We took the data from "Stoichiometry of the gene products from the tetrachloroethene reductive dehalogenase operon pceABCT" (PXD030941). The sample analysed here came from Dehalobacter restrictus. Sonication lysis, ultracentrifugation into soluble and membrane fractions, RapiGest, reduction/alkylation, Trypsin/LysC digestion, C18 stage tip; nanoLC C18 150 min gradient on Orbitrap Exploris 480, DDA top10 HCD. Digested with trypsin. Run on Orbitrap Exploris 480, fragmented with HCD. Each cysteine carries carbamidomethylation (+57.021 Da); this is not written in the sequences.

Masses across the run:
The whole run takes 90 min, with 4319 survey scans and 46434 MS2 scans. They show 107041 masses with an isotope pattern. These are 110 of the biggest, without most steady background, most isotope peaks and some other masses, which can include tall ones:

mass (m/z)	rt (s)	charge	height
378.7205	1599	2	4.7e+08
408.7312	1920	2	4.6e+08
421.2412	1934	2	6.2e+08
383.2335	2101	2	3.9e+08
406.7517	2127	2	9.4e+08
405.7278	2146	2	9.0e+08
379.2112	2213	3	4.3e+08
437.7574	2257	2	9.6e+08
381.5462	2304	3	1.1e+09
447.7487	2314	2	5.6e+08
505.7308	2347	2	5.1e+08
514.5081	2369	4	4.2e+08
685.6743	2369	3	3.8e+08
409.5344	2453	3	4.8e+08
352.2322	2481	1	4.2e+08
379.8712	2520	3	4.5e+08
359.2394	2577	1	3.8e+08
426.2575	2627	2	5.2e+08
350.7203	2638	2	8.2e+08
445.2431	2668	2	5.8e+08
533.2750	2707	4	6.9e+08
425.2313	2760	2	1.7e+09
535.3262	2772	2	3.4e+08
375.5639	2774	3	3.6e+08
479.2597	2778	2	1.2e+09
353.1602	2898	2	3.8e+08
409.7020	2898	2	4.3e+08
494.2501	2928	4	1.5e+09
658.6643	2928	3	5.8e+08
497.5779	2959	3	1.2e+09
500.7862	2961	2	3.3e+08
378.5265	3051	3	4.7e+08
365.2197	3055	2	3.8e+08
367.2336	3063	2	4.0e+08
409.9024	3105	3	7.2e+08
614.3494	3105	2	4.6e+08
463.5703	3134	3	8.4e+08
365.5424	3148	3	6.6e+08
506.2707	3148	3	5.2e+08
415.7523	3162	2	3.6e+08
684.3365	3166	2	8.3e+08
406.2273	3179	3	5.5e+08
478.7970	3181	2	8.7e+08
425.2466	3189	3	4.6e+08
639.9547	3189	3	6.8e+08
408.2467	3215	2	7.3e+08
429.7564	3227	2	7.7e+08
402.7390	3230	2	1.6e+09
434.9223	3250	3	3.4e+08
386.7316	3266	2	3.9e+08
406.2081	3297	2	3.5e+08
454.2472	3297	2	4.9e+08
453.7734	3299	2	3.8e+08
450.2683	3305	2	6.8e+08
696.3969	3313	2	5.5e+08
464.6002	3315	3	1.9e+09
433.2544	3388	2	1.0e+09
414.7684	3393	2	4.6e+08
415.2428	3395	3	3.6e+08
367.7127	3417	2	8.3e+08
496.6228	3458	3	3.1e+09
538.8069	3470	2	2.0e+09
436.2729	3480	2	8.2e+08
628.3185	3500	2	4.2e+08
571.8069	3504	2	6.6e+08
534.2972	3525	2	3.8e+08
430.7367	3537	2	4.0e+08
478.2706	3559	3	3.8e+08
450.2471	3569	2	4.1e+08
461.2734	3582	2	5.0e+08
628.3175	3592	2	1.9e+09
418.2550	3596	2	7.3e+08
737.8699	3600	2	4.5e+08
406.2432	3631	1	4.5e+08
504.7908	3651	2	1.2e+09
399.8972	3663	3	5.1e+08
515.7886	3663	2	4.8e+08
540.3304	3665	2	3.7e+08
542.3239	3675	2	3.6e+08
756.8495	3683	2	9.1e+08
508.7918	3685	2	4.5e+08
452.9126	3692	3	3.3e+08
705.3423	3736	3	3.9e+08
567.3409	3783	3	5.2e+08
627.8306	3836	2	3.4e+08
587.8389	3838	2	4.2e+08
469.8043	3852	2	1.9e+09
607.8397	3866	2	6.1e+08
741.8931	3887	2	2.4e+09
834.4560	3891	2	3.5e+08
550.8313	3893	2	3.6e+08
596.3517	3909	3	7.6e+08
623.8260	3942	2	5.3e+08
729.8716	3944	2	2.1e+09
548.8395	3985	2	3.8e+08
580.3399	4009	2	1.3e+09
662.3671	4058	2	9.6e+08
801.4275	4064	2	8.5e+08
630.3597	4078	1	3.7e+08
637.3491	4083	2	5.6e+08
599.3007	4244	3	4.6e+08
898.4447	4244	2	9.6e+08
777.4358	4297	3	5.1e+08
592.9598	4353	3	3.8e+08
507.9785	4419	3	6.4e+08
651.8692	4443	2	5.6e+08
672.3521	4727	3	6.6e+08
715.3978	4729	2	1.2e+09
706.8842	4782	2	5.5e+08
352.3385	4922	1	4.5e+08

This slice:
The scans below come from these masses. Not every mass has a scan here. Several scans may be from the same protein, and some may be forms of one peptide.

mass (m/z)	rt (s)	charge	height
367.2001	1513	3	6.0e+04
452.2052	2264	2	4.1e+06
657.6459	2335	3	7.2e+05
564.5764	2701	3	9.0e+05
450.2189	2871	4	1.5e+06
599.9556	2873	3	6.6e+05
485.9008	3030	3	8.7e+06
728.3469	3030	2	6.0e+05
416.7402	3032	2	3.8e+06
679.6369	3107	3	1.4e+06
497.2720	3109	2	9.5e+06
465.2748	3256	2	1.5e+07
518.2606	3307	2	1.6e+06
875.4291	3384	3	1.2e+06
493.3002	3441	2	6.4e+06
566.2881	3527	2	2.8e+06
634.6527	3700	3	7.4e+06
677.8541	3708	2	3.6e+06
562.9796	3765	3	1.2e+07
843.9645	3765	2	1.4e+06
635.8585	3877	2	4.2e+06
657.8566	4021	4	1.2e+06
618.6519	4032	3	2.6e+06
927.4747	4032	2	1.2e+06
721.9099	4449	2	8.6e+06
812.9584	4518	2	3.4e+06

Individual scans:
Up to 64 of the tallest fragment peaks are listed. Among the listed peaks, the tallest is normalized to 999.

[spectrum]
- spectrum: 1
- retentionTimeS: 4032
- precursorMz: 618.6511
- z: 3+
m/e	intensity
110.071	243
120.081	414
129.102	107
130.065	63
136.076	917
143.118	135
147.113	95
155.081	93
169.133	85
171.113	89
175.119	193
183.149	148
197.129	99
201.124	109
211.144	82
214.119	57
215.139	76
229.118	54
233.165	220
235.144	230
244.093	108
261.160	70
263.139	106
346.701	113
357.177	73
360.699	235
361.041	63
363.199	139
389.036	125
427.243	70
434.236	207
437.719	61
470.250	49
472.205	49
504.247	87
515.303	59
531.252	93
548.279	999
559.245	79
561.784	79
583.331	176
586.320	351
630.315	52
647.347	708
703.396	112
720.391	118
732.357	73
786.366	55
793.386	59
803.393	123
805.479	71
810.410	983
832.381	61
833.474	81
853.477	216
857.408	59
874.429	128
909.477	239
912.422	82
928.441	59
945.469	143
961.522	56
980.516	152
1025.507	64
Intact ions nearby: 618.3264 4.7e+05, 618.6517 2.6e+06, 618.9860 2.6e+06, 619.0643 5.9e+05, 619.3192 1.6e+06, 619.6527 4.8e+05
Ion assignments:
  175.119 y1
  363.199 y3
  434.236 y4
  548.279 y5
  647.347 y6
  810.410 y7
  909.477 y8
  980.516 y9
  261.160 b2
  504.247 b4
  732.357 b6
  803.393 b7
  874.429 b8
  945.469 b9
  531.252 y5-NH3
  630.315 y6-NH3
  793.386 y7-NH3
  786.366 b7-NH3
  857.408 b8-NH3
  928.441 b9-NH3
  233.165 a2
  143.118 int. AV-CO
  171.113 int. AV
  201.124 int. ID-CO
  214.119 int. VN
  229.118 int. ID
  235.144 int. VY-CO
  244.093 int. NE
  263.139 int. VY
  357.177 int. LNE
  472.205 int. NEID
  120.081 Imm-F
  136.076 Imm-Y
Hits:
* FLNEIDAAAVYVNASTR (confidence 0.99)
Protein: Gamma-glutamyl phosphate reductase (proA, A0A857DIY0)

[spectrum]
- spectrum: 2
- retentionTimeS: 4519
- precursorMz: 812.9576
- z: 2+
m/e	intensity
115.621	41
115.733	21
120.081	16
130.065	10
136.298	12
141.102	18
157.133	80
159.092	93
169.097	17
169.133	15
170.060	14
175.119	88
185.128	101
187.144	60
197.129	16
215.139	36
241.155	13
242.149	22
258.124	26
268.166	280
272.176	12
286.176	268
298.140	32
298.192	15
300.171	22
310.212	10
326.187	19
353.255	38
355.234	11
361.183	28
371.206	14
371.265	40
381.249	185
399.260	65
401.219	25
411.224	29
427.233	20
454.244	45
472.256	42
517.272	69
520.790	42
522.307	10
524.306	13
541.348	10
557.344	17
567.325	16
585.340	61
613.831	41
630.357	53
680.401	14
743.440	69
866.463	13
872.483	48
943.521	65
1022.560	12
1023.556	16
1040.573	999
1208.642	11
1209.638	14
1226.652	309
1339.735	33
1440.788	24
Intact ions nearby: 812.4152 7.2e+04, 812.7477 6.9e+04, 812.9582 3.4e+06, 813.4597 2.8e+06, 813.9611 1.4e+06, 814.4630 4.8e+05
Ion assignments:
  175.119 y1
  361.183 y3
  517.272 y5
  630.357 y6
  743.440 y7
  872.483 y8
  943.521 y9
  1040.573 y10
  520.790 y10++
  1226.652 y11
  613.831 y11++
  1339.735 y12
  1440.788 y13
  185.128 b2
  286.176 b3
  399.260 b4
  585.340 b5
  1022.560 y10-H2O
  1208.642 y11-H2O
  268.166 b3-H2O
  381.249 b4-H2O
  567.325 b5-H2O
  157.133 a2
  371.265 a4
  557.344 a5
  141.102 int. PA-CO
  169.097 int. PA
  187.144 int. IT-CO
  197.129 int. IT-H2O
  215.139 int. IT
  272.176 int. IW-CO
  298.140 int. PAE
  300.171 int. IW
  401.219 int. TIW
  411.224 int. PAEI
  524.306 int. PAEIL
  159.092 Imm-W
  1209.638 y11-H2O M+1
Hits:
* AITIWPAEILGVADR (confidence 0.99)
Protein: Amidohydrolase family protein (GQ588_12005, A0A857DKH9)

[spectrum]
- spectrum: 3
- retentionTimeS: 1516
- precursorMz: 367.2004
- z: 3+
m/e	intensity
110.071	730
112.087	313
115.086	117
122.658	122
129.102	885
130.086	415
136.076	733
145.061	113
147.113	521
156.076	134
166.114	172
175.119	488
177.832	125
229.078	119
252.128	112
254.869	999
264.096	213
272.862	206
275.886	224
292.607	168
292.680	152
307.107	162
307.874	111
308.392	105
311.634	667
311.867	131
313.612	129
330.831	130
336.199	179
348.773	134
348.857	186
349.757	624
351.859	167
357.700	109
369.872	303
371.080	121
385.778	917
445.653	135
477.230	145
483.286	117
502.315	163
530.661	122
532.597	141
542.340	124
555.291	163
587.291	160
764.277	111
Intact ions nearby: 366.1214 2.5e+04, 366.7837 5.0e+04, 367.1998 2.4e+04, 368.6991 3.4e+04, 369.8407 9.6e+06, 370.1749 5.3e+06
Ion assignments: no assignments
Hits: unknown

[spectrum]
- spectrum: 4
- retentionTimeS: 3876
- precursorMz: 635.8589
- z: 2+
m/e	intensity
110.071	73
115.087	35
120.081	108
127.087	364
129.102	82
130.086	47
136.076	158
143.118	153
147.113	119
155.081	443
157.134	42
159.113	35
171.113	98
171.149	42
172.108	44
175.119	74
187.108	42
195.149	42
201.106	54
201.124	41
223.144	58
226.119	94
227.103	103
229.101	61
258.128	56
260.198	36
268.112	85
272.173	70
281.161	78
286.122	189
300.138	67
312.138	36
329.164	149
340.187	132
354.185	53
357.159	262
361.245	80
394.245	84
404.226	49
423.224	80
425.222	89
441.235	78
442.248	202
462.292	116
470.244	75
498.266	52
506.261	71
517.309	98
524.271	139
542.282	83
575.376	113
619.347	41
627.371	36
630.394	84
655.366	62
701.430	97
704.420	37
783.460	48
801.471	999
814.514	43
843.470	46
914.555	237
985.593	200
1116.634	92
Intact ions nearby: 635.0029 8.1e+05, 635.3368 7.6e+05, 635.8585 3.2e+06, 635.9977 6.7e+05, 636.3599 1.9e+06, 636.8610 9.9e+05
Ion assignments:
  147.113 y1
  260.198 y2
  361.245 y3
  462.292 y4
  575.376 y5
  704.420 y6
  801.471 y7
  914.555 y8
  985.593 y9
  1116.634 y10
  155.081 b2
  286.122 b3
  357.159 b4
  470.244 b5
  129.102 y1-H2O
  130.086 y1-NH3
  783.460 y7-H2O
  268.112 b3-H2O
  127.087 a2
  258.128 a3
  329.164 a4
  442.248 a5
  201.106 int. PM-CO
  227.103 int. PE
  229.101 int. PM
  300.138 int. PMA
  340.187 int. LPE
  441.235 int. PELT
  542.282 int. PELTT
  655.366 int. PELTTI
Hits:
* GPMALPELTTIK (confidence 0.99)
Protein: Gamma-glutamyl phosphate reductase (proA, A0A857DIY0)

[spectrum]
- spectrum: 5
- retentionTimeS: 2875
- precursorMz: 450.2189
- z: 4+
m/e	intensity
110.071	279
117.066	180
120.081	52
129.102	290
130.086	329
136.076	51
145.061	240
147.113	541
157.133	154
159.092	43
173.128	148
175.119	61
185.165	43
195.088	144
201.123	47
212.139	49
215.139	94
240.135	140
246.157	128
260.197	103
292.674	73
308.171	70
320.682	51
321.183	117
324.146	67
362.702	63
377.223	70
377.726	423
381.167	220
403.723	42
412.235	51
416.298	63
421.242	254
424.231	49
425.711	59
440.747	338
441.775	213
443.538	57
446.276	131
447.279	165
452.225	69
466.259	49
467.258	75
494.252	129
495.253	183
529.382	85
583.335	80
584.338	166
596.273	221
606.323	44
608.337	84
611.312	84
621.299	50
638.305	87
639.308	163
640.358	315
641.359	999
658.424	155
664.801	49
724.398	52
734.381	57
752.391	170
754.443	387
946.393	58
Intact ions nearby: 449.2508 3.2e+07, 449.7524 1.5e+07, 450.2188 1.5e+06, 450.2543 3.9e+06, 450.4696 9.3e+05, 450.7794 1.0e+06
Ion assignments:
  175.119 y1
  246.157 y2
  425.711 y7++
  596.273 y10++
  664.801 y11++
  443.538 y11+++
  157.133 a2
  110.071 Imm-H
  120.081 Imm-F
Hits:
* AIDGIHPEDEGFRDAR (confidence 0.90)
Protein: Amidohydrolase family protein (GQ588_12005, A0A857DKH9)
Probably co-isolated: GSLGHWIK (2+, m/z 449.25): b2 145.061, y1 147.113, y2 260.197, y3 446.276, b5 452.225, y4 583.335, b6 638.305, y5 640.358

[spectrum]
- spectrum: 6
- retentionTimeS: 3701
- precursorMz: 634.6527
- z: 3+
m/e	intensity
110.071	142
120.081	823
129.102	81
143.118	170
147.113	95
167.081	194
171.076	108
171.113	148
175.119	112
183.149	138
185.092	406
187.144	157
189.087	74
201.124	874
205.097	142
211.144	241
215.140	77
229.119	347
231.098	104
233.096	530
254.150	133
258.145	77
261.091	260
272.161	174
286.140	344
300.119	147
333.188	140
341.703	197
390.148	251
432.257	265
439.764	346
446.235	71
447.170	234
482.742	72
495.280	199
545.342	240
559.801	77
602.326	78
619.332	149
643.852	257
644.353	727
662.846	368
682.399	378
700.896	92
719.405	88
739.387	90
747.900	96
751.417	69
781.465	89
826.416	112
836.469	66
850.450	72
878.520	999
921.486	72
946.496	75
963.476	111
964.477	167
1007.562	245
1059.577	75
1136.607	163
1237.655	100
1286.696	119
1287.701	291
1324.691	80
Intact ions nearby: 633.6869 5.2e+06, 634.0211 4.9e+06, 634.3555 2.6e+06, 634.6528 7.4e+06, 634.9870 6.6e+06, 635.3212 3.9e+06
Ion assignments:
  175.119 y1
  333.188 y3
  432.257 y4
  545.342 y5
  682.399 y6
  341.703 y6++
  781.465 y7
  878.520 y8
  439.764 y8++
  1007.562 y9
  1136.607 y10
  1237.655 y11
  619.332 y11++
  1324.691 y12
  662.846 y12++
  747.900 y14++
  261.091 b2
  495.280 y9-H2O++
  559.801 y10-H2O++
  739.387 y14-NH3++
  390.148 b3-H2O
  447.170 b4-H2O
  233.096 a2
  143.118 int. GL-CO
  171.076 int. ST-H2O
  171.113 int. GL
  189.087 int. ST
  201.124 int. LS
  205.097 int. FG
  231.098 int. TE
  258.145 int. GLS
  110.071 Imm-H
  120.081 Imm-F
Hits:
* EMFGLSTEEPVHIVSAR (confidence 0.99)
Protein: Amidohydrolase family protein (GQ588_12005, A0A857DKH9)
Probably co-isolated: DLGLTIPLIHSHGVGNQK (3+, m/z 633.69): y1 147.113, b2 229.119, b3 286.140, y4 446.235, y6 602.326, y8 826.416, y9 963.476, y12 1286.696

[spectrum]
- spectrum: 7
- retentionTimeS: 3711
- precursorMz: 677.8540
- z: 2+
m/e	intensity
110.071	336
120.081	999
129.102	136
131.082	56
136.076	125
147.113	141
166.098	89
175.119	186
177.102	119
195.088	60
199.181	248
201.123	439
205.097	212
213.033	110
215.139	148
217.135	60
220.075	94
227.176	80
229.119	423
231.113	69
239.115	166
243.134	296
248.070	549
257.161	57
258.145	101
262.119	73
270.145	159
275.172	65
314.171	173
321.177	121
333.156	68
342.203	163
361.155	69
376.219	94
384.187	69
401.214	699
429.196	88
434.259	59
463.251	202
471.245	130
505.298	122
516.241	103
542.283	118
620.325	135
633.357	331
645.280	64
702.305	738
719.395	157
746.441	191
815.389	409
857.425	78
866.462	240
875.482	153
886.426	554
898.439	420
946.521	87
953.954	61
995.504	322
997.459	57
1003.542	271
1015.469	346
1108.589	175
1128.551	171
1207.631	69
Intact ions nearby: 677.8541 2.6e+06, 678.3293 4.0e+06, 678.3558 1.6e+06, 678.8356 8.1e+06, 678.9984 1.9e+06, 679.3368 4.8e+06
Ion assignments:
  147.113 y1
  275.172 y2
  376.219 y3
  463.251 y4
  633.357 y6
  746.441 y7
  875.482 y8
  946.521 y9
  1003.542 y10
  1207.631 y12
  205.097 b2
  129.102 y1-H2O
  257.161 y2-H2O
  258.145 y2-NH3
  177.102 a2
  262.119 int. GFG
  314.171 int. AEI
  333.156 int. GFGA
  120.081 Imm-F
Hits:
* FGFGAEIGISTQK (confidence 0.99)
Protein: Gamma-glutamyl phosphate reductase (proA, A0A857DIY0)
Probably co-isolated: SCIEFVDALSSK (2+, m/z 678.33): b2 248.070, y3 321.177, b3 361.155, y4 434.259, y5 505.298, y6 620.325, y7 719.395, y8 866.462, y9 995.504, y10 1108.589

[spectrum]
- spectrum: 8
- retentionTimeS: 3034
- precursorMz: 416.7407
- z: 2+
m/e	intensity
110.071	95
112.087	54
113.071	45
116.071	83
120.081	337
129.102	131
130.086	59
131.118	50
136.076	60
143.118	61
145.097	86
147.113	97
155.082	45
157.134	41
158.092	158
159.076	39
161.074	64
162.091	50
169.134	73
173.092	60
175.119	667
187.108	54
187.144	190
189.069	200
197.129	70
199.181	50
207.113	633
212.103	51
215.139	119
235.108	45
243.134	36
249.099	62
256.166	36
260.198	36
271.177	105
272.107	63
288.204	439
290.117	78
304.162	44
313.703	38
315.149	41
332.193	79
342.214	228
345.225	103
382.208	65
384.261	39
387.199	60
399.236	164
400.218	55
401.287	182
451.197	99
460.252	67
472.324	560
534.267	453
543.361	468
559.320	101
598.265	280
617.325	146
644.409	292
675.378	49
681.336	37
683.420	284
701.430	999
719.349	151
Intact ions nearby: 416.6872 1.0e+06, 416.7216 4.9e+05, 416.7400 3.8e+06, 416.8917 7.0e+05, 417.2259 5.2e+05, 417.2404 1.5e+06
Ion assignments:
  175.119 y1
  288.204 y2
  401.287 y3
  472.324 y4
  543.361 y5
  644.409 y6
  701.430 y7
  189.069 b2
  290.117 b3
  158.092 y1-NH3
  271.177 y2-NH3
  384.261 y3-NH3
  313.703 y6-H2O++
  683.420 y7-H2O
  342.214 y7-H2O++
  272.107 b3-H2O
  161.074 a2
  145.097 int. TA-CO
  155.082 int. TA-H2O
  159.076 int. GT
  173.092 int. TA
  256.166 int. AAL
  112.087 Imm-R-NH3
Hits:
* MGTAALLR (confidence 0.99)
Protein: Amidohydrolase family protein (GQ588_12005, A0A857DKH9)

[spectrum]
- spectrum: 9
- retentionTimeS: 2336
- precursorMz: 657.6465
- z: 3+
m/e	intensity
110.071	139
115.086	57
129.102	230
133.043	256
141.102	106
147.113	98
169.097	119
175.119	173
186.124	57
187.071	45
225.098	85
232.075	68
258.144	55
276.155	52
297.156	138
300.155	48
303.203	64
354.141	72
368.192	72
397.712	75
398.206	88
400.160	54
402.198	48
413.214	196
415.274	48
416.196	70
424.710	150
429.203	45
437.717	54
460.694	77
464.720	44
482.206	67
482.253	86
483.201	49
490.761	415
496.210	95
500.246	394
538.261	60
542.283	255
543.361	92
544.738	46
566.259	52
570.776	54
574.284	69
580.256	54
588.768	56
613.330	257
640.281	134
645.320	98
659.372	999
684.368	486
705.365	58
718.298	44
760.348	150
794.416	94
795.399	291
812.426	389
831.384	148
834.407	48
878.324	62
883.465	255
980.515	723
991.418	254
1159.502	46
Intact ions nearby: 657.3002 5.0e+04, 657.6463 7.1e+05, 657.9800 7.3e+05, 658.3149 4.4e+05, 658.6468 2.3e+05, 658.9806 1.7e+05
Ion assignments: no assignments
Hits: unidentified

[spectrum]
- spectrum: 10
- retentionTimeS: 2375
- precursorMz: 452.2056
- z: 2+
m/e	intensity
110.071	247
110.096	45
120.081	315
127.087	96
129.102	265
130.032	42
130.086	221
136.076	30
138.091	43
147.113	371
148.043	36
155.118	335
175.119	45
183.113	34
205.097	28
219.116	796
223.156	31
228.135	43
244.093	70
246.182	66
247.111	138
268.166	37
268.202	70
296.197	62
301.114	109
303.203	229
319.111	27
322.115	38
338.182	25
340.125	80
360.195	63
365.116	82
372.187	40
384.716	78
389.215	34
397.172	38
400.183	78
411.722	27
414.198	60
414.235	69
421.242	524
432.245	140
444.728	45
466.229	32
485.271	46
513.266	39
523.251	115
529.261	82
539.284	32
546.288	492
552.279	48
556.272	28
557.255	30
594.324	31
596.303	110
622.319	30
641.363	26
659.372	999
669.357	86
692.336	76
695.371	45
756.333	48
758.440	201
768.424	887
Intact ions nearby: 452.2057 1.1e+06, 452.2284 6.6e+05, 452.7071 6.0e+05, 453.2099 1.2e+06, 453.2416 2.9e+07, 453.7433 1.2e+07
Ion assignments: no assignments
Hits: unassigned

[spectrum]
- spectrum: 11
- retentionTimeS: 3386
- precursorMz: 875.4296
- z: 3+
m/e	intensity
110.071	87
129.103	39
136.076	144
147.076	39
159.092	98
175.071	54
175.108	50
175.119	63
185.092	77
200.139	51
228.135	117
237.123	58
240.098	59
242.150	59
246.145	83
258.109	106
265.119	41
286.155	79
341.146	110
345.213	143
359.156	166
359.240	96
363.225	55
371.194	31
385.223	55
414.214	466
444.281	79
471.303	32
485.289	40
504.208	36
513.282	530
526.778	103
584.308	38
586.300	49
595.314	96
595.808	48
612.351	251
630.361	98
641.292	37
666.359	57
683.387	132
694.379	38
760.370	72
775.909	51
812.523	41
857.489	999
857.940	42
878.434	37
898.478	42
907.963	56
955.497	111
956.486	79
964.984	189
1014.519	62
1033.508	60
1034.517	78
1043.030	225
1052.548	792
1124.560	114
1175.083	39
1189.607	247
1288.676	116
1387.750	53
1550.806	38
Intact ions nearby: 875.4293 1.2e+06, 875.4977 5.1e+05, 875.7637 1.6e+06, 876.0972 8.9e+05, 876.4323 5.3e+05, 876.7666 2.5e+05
Ion assignments:
  175.119 y1
  359.240 y3
  898.478 y8
  955.497 y9
  1052.548 y10
  526.778 y10++
  1189.607 y11
  595.314 y11++
  1288.676 y12
  1387.750 y13
  694.379 y13++
  1550.806 y14
  775.909 y14++
  907.963 y16++
  964.984 y17++
  1014.519 y18++
  1043.030 y19++
  1124.560 y20++
  1175.083 y21++
  175.071 b2
  586.300 y11-H2O++
  1034.517 y19-NH3++
  258.109 b3-H2O
  359.156 b4-H2O
  147.076 a2
  237.123 int. TY-CO
  265.119 int. TY
  110.071 Imm-H
  136.076 Imm-Y
Hits:
* SSTTYGVNTYYVVHPGPAQQDLAR (confidence 0.99)
Protein: RNA methyltransferase (GQ588_05635, A0A857DFV3)

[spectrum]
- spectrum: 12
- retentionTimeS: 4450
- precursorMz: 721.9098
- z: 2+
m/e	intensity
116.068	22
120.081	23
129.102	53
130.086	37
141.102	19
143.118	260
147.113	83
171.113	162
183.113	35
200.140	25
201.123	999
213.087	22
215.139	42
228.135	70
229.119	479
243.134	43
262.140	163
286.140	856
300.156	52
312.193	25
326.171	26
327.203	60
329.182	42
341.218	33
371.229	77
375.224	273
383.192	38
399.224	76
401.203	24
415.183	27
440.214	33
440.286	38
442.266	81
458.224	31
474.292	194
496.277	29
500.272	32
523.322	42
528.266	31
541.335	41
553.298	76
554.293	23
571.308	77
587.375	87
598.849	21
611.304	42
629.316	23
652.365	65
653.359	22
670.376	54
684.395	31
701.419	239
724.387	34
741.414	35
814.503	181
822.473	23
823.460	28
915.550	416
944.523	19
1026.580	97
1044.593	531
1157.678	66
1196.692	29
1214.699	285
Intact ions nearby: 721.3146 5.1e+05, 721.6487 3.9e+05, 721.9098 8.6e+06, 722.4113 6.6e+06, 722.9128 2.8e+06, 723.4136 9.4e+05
Ion assignments:
  147.113 y1
  262.140 y2
  375.224 y3
  474.292 y4
  587.375 y5
  701.419 y6
  814.503 y7
  915.550 y8
  1044.593 y9
  1157.678 y10
  1214.699 y11
  229.119 b2
  286.140 b3
  399.224 b4
  528.266 b5
  629.316 b6
  129.102 y1-H2O
  130.086 y1-NH3
  684.395 y6-NH3
  1026.580 y9-H2O
  1196.692 y11-H2O
  598.849 y11-H2O++
  611.304 b6-H2O
  724.387 b7-H2O
  201.123 a2
  371.229 a4
  500.272 a5
  143.118 int. LG-CO
  171.113 int. LG
  200.140 int. IN-CO
  215.139 int. TI
  228.135 int. IN
  243.134 int. LE
  300.156 int. GLE
  327.203 int. NLV
  329.182 int. TIN
  341.218 int. INL
  401.203 int. GLET
  440.286 int. INLV
  442.266 int. TINL
  458.224 int. ETIN
Hits:
* DLGLETINLVLDK (confidence 0.99)
Protein: Amidohydrolase family protein (GQ588_12005, A0A857DKH9)

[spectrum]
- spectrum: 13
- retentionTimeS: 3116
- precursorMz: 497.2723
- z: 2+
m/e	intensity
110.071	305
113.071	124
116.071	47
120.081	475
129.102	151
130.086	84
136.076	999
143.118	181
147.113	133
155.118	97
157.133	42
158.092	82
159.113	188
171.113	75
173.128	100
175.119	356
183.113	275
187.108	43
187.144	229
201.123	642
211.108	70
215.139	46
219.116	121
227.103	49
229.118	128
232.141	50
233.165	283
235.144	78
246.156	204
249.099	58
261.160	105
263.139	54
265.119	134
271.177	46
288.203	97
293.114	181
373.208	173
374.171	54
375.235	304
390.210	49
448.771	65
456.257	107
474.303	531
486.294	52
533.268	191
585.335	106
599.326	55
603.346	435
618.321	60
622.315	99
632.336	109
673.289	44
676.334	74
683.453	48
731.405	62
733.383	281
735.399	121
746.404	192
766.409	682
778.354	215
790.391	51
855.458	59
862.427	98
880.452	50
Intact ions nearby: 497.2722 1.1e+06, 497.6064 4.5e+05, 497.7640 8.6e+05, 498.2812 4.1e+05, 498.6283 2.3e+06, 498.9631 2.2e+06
Ion assignments:
  175.119 y1
  246.156 y2
  533.268 y5
  632.336 y6
  733.383 y7
  880.452 y8
  261.160 b2
  158.092 y1-NH3
  233.165 a2
  373.208 int. TVAT
  120.081 Imm-F
Hits:
* LFTVATDAR (confidence 0.99)
Protein: RNA methyltransferase (GQ588_05635, A0A857DFV3)
Probably co-isolated: EVYEVSLR (2+, m/z 497.76): b2 229.118, y2 288.203, y3 375.235, y4 474.303, y5 603.346, y6 766.409

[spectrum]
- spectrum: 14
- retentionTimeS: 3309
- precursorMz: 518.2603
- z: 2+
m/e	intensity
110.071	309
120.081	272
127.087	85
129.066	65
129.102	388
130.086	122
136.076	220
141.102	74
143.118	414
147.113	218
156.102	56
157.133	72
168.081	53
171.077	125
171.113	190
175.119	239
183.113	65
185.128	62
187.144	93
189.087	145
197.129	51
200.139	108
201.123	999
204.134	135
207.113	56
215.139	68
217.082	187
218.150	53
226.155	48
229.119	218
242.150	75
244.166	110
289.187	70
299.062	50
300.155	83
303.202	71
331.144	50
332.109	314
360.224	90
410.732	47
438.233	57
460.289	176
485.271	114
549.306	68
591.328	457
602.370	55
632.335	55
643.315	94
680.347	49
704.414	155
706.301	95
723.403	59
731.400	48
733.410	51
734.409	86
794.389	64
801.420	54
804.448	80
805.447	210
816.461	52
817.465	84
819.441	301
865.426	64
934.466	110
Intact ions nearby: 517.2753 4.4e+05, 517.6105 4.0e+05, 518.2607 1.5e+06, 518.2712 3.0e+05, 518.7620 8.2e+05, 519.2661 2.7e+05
Ion assignments:
  175.119 y1
  460.289 y4
  591.328 y5
  704.414 y6
  819.441 y7
  934.466 y8
  217.082 b2
  332.109 b3
  189.087 a2
Hits:
* TDDIMTAIR (confidence 0.99)
Protein: Amidohydrolase family protein (GQ588_12005, A0A857DKH9)

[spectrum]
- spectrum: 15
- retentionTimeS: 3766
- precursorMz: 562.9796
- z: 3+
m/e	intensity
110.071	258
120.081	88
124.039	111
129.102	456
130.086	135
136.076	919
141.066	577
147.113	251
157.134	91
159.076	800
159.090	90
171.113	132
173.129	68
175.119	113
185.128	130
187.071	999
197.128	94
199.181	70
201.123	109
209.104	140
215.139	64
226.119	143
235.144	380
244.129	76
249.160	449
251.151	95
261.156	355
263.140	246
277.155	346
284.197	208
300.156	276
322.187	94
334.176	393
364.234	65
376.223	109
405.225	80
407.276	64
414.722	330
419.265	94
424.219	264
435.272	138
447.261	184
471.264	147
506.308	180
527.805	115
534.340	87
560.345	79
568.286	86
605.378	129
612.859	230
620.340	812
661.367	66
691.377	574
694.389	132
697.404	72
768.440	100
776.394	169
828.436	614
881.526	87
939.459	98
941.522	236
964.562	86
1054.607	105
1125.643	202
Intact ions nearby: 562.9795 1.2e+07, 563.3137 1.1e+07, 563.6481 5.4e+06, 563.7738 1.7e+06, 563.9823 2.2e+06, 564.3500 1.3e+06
Ion assignments:
  147.113 y1
  261.156 y2
  424.219 y3
  620.340 y5
  691.377 y6
  828.436 y7
  414.722 y7++
  941.522 y8
  471.264 y8++
  1054.607 y9
  527.805 y9++
  1125.643 y10
  612.859 y11++
  694.389 y12++
  187.071 b2
  300.156 b3
  129.102 y1-H2O
  130.086 y1-NH3
  244.129 y2-NH3
  159.076 a2
  157.134 int. AL-CO
  171.113 int. VA
  185.128 int. AL
  197.128 int. PV
  209.104 int. HA
  235.144 int. YV-CO
  249.160 int. LY-CO
  251.151 int. IH
  263.140 int. YV
  277.155 int. LY
  284.197 int. VAL
  322.187 int. IHA
  334.176 int. YVA
  364.234 int. LIH
  376.223 int. LYV
  405.225 int. HAPV
  435.272 int. ALIH
  447.261 int. LYVA
  110.071 Imm-H
  136.076 Imm-Y
Hits:
* GELYVALIHAPVYNK (confidence 0.99)
Protein: RNA methyltransferase (GQ588_05635, A0A857DFV3)

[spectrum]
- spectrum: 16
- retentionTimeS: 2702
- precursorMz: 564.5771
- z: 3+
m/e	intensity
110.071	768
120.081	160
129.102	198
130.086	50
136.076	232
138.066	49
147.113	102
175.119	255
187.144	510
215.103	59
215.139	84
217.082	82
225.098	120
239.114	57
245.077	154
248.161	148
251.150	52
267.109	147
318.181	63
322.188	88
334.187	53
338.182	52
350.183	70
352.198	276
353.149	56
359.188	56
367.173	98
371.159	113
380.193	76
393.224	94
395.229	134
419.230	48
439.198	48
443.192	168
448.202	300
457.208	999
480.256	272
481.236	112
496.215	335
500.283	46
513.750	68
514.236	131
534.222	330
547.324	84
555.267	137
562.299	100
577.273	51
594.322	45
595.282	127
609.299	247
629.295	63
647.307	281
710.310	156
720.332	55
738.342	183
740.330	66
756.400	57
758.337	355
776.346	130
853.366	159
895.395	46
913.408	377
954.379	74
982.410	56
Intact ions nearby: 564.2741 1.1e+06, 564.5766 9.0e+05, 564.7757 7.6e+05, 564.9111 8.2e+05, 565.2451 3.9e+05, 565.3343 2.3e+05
Ion assignments:
  175.119 y1
  322.188 y2
  393.224 y3
  480.256 y4
  609.299 y5
  738.342 y6
  853.366 y7
  982.410 y8
  225.098 b2
  367.173 b4
  496.215 b5
  595.282 b6
  710.310 b7
  954.379 b9
  720.332 y6-H2O
  577.273 b6-H2O
  110.071 Imm-H
  120.081 Imm-F
Hits:
* HSAAEVDEDEESAFR (confidence 0.99)
Protein: Amidohydrolase family protein (GQ588_12005, A0A857DKH9)

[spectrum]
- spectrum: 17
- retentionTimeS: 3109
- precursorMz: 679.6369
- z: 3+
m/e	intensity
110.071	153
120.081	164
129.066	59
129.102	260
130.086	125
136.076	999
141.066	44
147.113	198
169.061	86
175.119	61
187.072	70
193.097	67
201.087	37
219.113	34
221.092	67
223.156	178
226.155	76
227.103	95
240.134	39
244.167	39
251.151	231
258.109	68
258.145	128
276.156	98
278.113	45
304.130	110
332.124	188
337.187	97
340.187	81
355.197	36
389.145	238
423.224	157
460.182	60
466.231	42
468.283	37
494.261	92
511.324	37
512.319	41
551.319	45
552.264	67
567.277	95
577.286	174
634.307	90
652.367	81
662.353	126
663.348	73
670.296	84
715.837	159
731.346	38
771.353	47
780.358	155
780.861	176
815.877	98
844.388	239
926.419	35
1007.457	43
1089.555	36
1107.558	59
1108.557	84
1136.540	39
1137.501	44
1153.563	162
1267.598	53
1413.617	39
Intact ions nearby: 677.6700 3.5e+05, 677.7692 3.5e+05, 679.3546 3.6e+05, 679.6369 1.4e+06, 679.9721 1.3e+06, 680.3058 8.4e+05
Ion assignments:
  147.113 y1
  276.156 y2
  423.224 y3
  494.261 y4
  1153.563 y9
  577.286 y9++
  1267.598 y10
  634.307 y10++
  715.837 y11++
  780.358 y12++
  815.877 y13++
  844.388 y14++
  187.072 b2
  129.102 y1-H2O
  130.086 y1-NH3
  258.145 y2-H2O
  1136.540 y9-NH3
  771.353 y12-H2O++
  169.061 b2-H2O
  332.124 b3-H2O
  389.145 b4-H2O
  460.182 b5-H2O
  129.066 int. GA
  193.097 int. GY-CO
  201.087 int. AE
  219.113 int. AF
  221.092 int. GY
  258.109 int. GAE
  278.113 int. YN
  731.346 int. PNRYEA
  120.081 Imm-F
  136.076 Imm-Y
  780.861 y12++ M+1
Hits:
* EGYGAEYNPNRYEAFEK (confidence 0.99)
Protein: RNA methyltransferase (GQ588_05635, A0A857DFV3)

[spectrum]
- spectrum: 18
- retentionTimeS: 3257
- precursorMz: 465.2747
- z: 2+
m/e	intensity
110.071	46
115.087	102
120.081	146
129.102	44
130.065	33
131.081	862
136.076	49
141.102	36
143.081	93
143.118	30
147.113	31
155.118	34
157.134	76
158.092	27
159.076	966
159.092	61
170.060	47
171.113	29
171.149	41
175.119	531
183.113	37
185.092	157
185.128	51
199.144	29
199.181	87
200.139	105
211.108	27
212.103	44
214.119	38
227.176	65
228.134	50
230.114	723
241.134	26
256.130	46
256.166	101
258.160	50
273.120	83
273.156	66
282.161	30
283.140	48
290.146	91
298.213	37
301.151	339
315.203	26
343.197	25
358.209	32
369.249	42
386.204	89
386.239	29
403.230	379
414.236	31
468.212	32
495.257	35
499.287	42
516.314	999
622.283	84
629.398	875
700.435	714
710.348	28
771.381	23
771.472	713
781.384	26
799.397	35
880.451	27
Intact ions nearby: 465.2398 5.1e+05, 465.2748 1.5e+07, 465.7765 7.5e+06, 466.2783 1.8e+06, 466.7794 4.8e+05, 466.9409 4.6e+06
Ion assignments:
  175.119 y1
  290.146 y2
  403.230 y3
  516.314 y4
  629.398 y5
  315.203 y5++
  700.435 y6
  771.472 y7
  386.239 y7++
  159.076 b2
  230.114 b3
  301.151 b4
  414.236 b5
  158.092 y1-NH3
  273.120 y2-NH3
  386.204 y3-NH3
  499.287 y4-NH3
  212.103 b3-H2O
  283.140 b4-H2O
  131.081 a2
  273.156 a4
  115.087 int. AA-CO
  143.081 int. AA
  157.134 int. AI-CO
  185.128 int. AI
  199.181 int. II-CO
  214.119 int. AAA
  227.176 int. II
  256.166 int. AAI
  298.213 int. AII
  369.249 int. AAII
Hits:
* SAAAIILDR (confidence 0.99)
Protein: RNA methyltransferase (GQ588_05635, A0A857DFV3)

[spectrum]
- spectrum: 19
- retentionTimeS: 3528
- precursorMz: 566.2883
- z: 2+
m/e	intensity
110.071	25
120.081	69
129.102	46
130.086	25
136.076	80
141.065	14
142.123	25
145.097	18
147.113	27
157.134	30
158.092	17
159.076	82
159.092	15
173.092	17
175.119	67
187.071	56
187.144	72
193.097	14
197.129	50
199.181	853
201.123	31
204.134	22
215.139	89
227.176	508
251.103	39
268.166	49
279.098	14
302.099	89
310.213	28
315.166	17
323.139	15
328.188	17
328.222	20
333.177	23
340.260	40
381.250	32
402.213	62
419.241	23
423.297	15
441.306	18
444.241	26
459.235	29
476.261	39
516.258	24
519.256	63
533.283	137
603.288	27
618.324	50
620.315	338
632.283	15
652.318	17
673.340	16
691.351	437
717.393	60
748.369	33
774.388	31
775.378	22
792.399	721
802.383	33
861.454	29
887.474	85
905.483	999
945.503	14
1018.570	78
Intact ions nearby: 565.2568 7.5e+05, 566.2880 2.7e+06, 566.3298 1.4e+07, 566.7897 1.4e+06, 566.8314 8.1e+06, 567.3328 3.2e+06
Ion assignments:
  147.113 y1
  204.134 y2
  333.177 y3
  519.256 y4
  618.324 y5
  717.393 y6
  945.503 y8
  187.071 b2
  302.099 b3
  129.102 y1-H2O
  130.086 y1-NH3
  315.166 y3-H2O
  159.076 a2
  159.092 Imm-W
Hits:
* DADIVVWEGK (confidence 0.90)
Protein: Amidohydrolase family protein (GQ588_12005, A0A857DKH9)

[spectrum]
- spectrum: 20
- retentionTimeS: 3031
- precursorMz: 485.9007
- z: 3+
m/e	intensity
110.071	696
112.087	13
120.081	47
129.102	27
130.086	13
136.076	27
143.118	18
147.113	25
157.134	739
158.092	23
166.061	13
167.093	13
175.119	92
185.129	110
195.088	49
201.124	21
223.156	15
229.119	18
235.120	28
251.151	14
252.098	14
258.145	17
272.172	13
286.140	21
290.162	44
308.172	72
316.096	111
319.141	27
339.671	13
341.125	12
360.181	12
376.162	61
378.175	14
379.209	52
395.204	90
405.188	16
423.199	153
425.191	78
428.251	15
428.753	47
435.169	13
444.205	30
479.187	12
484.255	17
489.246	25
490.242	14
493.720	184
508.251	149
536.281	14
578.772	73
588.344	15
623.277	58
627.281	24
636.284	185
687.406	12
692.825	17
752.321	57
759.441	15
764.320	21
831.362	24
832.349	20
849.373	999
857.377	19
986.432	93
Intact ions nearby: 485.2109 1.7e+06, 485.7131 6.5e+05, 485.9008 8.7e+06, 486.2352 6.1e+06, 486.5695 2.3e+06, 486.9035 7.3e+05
Against scan 5, this peptide measures about 342.17 Da lighter. Shared peaks include that scan's y1. Moved by the same mass, divided by the ion's charge: that scan's y10++ to 425.191 (y7++ here), y11++ to 493.720 (y8++ here).
Ion assignments:
  175.119 y1
  379.209 y3
  508.251 y4
  623.277 y5
  752.321 y6
  849.373 y7
  425.191 y7++
  986.432 y8
  493.720 y8++
  578.772 y10++
  636.284 y11++
  692.825 y12++
  185.129 b2
  158.092 y1-NH3
  490.242 y4-H2O
  831.362 y7-H2O
  832.349 y7-NH3
  627.281 y11-H2O++
  157.134 a2
  201.124 int. ID-CO
  223.156 int. IH-CO
  229.119 int. ID
  235.120 int. HP
  251.151 int. IH
  286.140 int. IDG
  308.172 int. GIH
  423.199 int. DGIH
  479.187 int. HPED
  110.071 Imm-H
  112.087 Imm-R-NH3
  120.081 Imm-F
Hits:
* AIDGIHPEDEGFR (confidence 0.99)
Protein: Amidohydrolase family protein (GQ588_12005, A0A857DKH9)

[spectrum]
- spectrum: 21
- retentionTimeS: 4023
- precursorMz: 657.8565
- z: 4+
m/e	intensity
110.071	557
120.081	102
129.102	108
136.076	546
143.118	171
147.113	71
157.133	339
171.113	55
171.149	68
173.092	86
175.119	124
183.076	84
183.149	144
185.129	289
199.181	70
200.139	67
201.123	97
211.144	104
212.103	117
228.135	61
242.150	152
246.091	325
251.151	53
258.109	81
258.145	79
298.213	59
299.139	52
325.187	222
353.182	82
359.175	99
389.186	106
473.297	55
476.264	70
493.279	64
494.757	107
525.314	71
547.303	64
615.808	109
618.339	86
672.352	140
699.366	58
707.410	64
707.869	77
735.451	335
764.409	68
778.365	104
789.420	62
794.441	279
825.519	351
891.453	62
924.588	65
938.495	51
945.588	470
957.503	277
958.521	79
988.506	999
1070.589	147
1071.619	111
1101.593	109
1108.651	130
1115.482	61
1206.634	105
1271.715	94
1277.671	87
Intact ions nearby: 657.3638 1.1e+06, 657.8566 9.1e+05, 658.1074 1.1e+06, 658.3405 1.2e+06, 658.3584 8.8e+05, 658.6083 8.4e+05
Ion assignments:
  175.119 y1
  476.264 y4
  547.303 y5
  618.339 y6
  778.365 y7
  891.453 y8
  988.506 y9
  494.757 y9++
  1101.593 y10
  789.420 y14++
  185.129 b2
  298.213 b3
  764.409 b14++
  157.133 a2
  493.279 int. IEHL
  110.071 Imm-H
Hits:
* IAIITDHSVTPIEHLPLCAAMAVR (confidence 0.90)
Protein: Amidohydrolase family protein (GQ588_12005, A0A857DKH9)
Probably co-isolated: EAGIASAVYYPLPLHLQK (3+, m/z 657.36): y1 147.113, b3 258.109, y4 525.314, b8 699.366, y6 735.451, y8 945.588, y9 1108.651, y10 1271.715

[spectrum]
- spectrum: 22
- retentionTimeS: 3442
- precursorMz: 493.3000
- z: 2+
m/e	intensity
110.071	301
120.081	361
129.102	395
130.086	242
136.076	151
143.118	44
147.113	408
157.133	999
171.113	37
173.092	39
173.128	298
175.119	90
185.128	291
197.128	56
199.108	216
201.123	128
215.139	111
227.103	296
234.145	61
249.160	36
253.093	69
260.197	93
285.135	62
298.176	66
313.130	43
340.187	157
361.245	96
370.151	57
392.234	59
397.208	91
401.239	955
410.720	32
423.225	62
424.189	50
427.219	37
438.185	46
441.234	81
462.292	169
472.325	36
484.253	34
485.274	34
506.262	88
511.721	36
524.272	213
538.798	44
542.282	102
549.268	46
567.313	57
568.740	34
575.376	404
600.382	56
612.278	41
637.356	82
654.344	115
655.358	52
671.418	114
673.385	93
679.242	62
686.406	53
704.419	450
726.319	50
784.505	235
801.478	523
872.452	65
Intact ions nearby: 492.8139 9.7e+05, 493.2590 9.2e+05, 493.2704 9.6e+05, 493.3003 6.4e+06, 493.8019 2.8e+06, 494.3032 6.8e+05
Against scan 4, the neutral mass is about 285.12 Da lighter. Recurring here: scan 4's y1, y2, y3, y4, y5, y6 and y7. Moved by the same mass: scan 4's b5 to 185.128 (b2 here).
Ion assignments:
  147.113 y1
  260.197 y2
  361.245 y3
  462.292 y4
  575.376 y5
  704.419 y6
  801.478 y7
  401.239 y7++
  185.128 b2
  129.102 y1-H2O
  130.086 y1-NH3
  686.406 y6-H2O
  392.234 y7-H2O++
  157.133 a2
  197.128 int. LT-H2O
  199.108 int. PE-CO
  215.139 int. LT
  227.103 int. PE
  340.187 int. LPE
  441.234 int. PELT
  542.282 int. PELTT
Hits:
* ALPELTTIK (confidence 0.99)
Protein: Gamma-glutamyl phosphate reductase (proA, A0A857DIY0)

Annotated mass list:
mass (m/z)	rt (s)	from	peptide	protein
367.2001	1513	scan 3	no label	-
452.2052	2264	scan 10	no label	-
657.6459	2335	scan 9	no label	-
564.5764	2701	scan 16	HSAAEVDEDEESAFR	Amidohydrolase family protein (A0A857DKH9)
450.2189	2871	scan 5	AIDGIHPEDEGFRDAR	Amidohydrolase family protein (A0A857DKH9)
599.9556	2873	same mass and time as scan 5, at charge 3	AIDGIHPEDEGFRDAR	Amidohydrolase family protein (A0A857DKH9)
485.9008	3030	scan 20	AIDGIHPEDEGFR	Amidohydrolase family protein (A0A857DKH9)
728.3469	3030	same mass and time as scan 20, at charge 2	AIDGIHPEDEGFR	Amidohydrolase family protein (A0A857DKH9)
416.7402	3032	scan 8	MGTAALLR	Amidohydrolase family protein (A0A857DKH9)
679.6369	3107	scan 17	EGYGAEYNPNRYEAFEK	RNA methyltransferase (A0A857DFV3)
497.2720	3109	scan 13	LFTVATDAR	RNA methyltransferase (A0A857DFV3)
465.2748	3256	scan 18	SAAAIILDR	RNA methyltransferase (A0A857DFV3)
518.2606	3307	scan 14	TDDIMTAIR	Amidohydrolase family protein (A0A857DKH9)
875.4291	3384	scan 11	SSTTYGVNTYYVVHPGPAQQDLAR	RNA methyltransferase (A0A857DFV3)
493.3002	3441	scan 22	ALPELTTIK	proA
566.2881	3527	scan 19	DADIVVWEGK	Amidohydrolase family protein (A0A857DKH9)
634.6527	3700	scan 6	EMFGLSTEEPVHIVSAR	Amidohydrolase family protein (A0A857DKH9)
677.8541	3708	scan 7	FGFGAEIGISTQK	proA
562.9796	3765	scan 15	GELYVALIHAPVYNK	RNA methyltransferase (A0A857DFV3)
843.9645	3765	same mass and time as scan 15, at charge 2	GELYVALIHAPVYNK	RNA methyltransferase (A0A857DFV3)
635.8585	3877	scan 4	GPMALPELTTIK	proA
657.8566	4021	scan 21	IAIITDHSVTPIEHLPLCAAMAVR	Amidohydrolase family protein (A0A857DKH9)
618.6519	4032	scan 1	FLNEIDAAAVYVNASTR	proA
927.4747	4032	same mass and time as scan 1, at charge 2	FLNEIDAAAVYVNASTR	proA
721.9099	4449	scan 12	DLGLETINLVLDK	Amidohydrolase family protein (A0A857DKH9)
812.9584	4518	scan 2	AITIWPAEILGVADR	Amidohydrolase family protein (A0A857DKH9)

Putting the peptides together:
- Scans 1, 4, 7 and 22: 4 peptides of Gamma-glutamyl phosphate reductase (proA, A0A857DIY0). These scans cover residues 355-371, 378-390 and 395-406 of its 417 residues.
- Scans 2, 5, 6, 8, 12, 14, 16, 19, 20 and 21: 10 peptides of Amidohydrolase family protein (GQ588_12005, A0A857DKH9). These scans cover residues 39-70, 112-127, 192-199, 226-238, 249-257, 320-343, 354-368 and 377-386 of its 407 residues.
- Scans 11, 13, 15, 17 and 18: 5 peptides of RNA methyltransferase (GQ588_05635, A0A857DFV3). These scans cover residues 2-16, 36-59, 67-83, 106-114 and 174-182 of its 186 residues.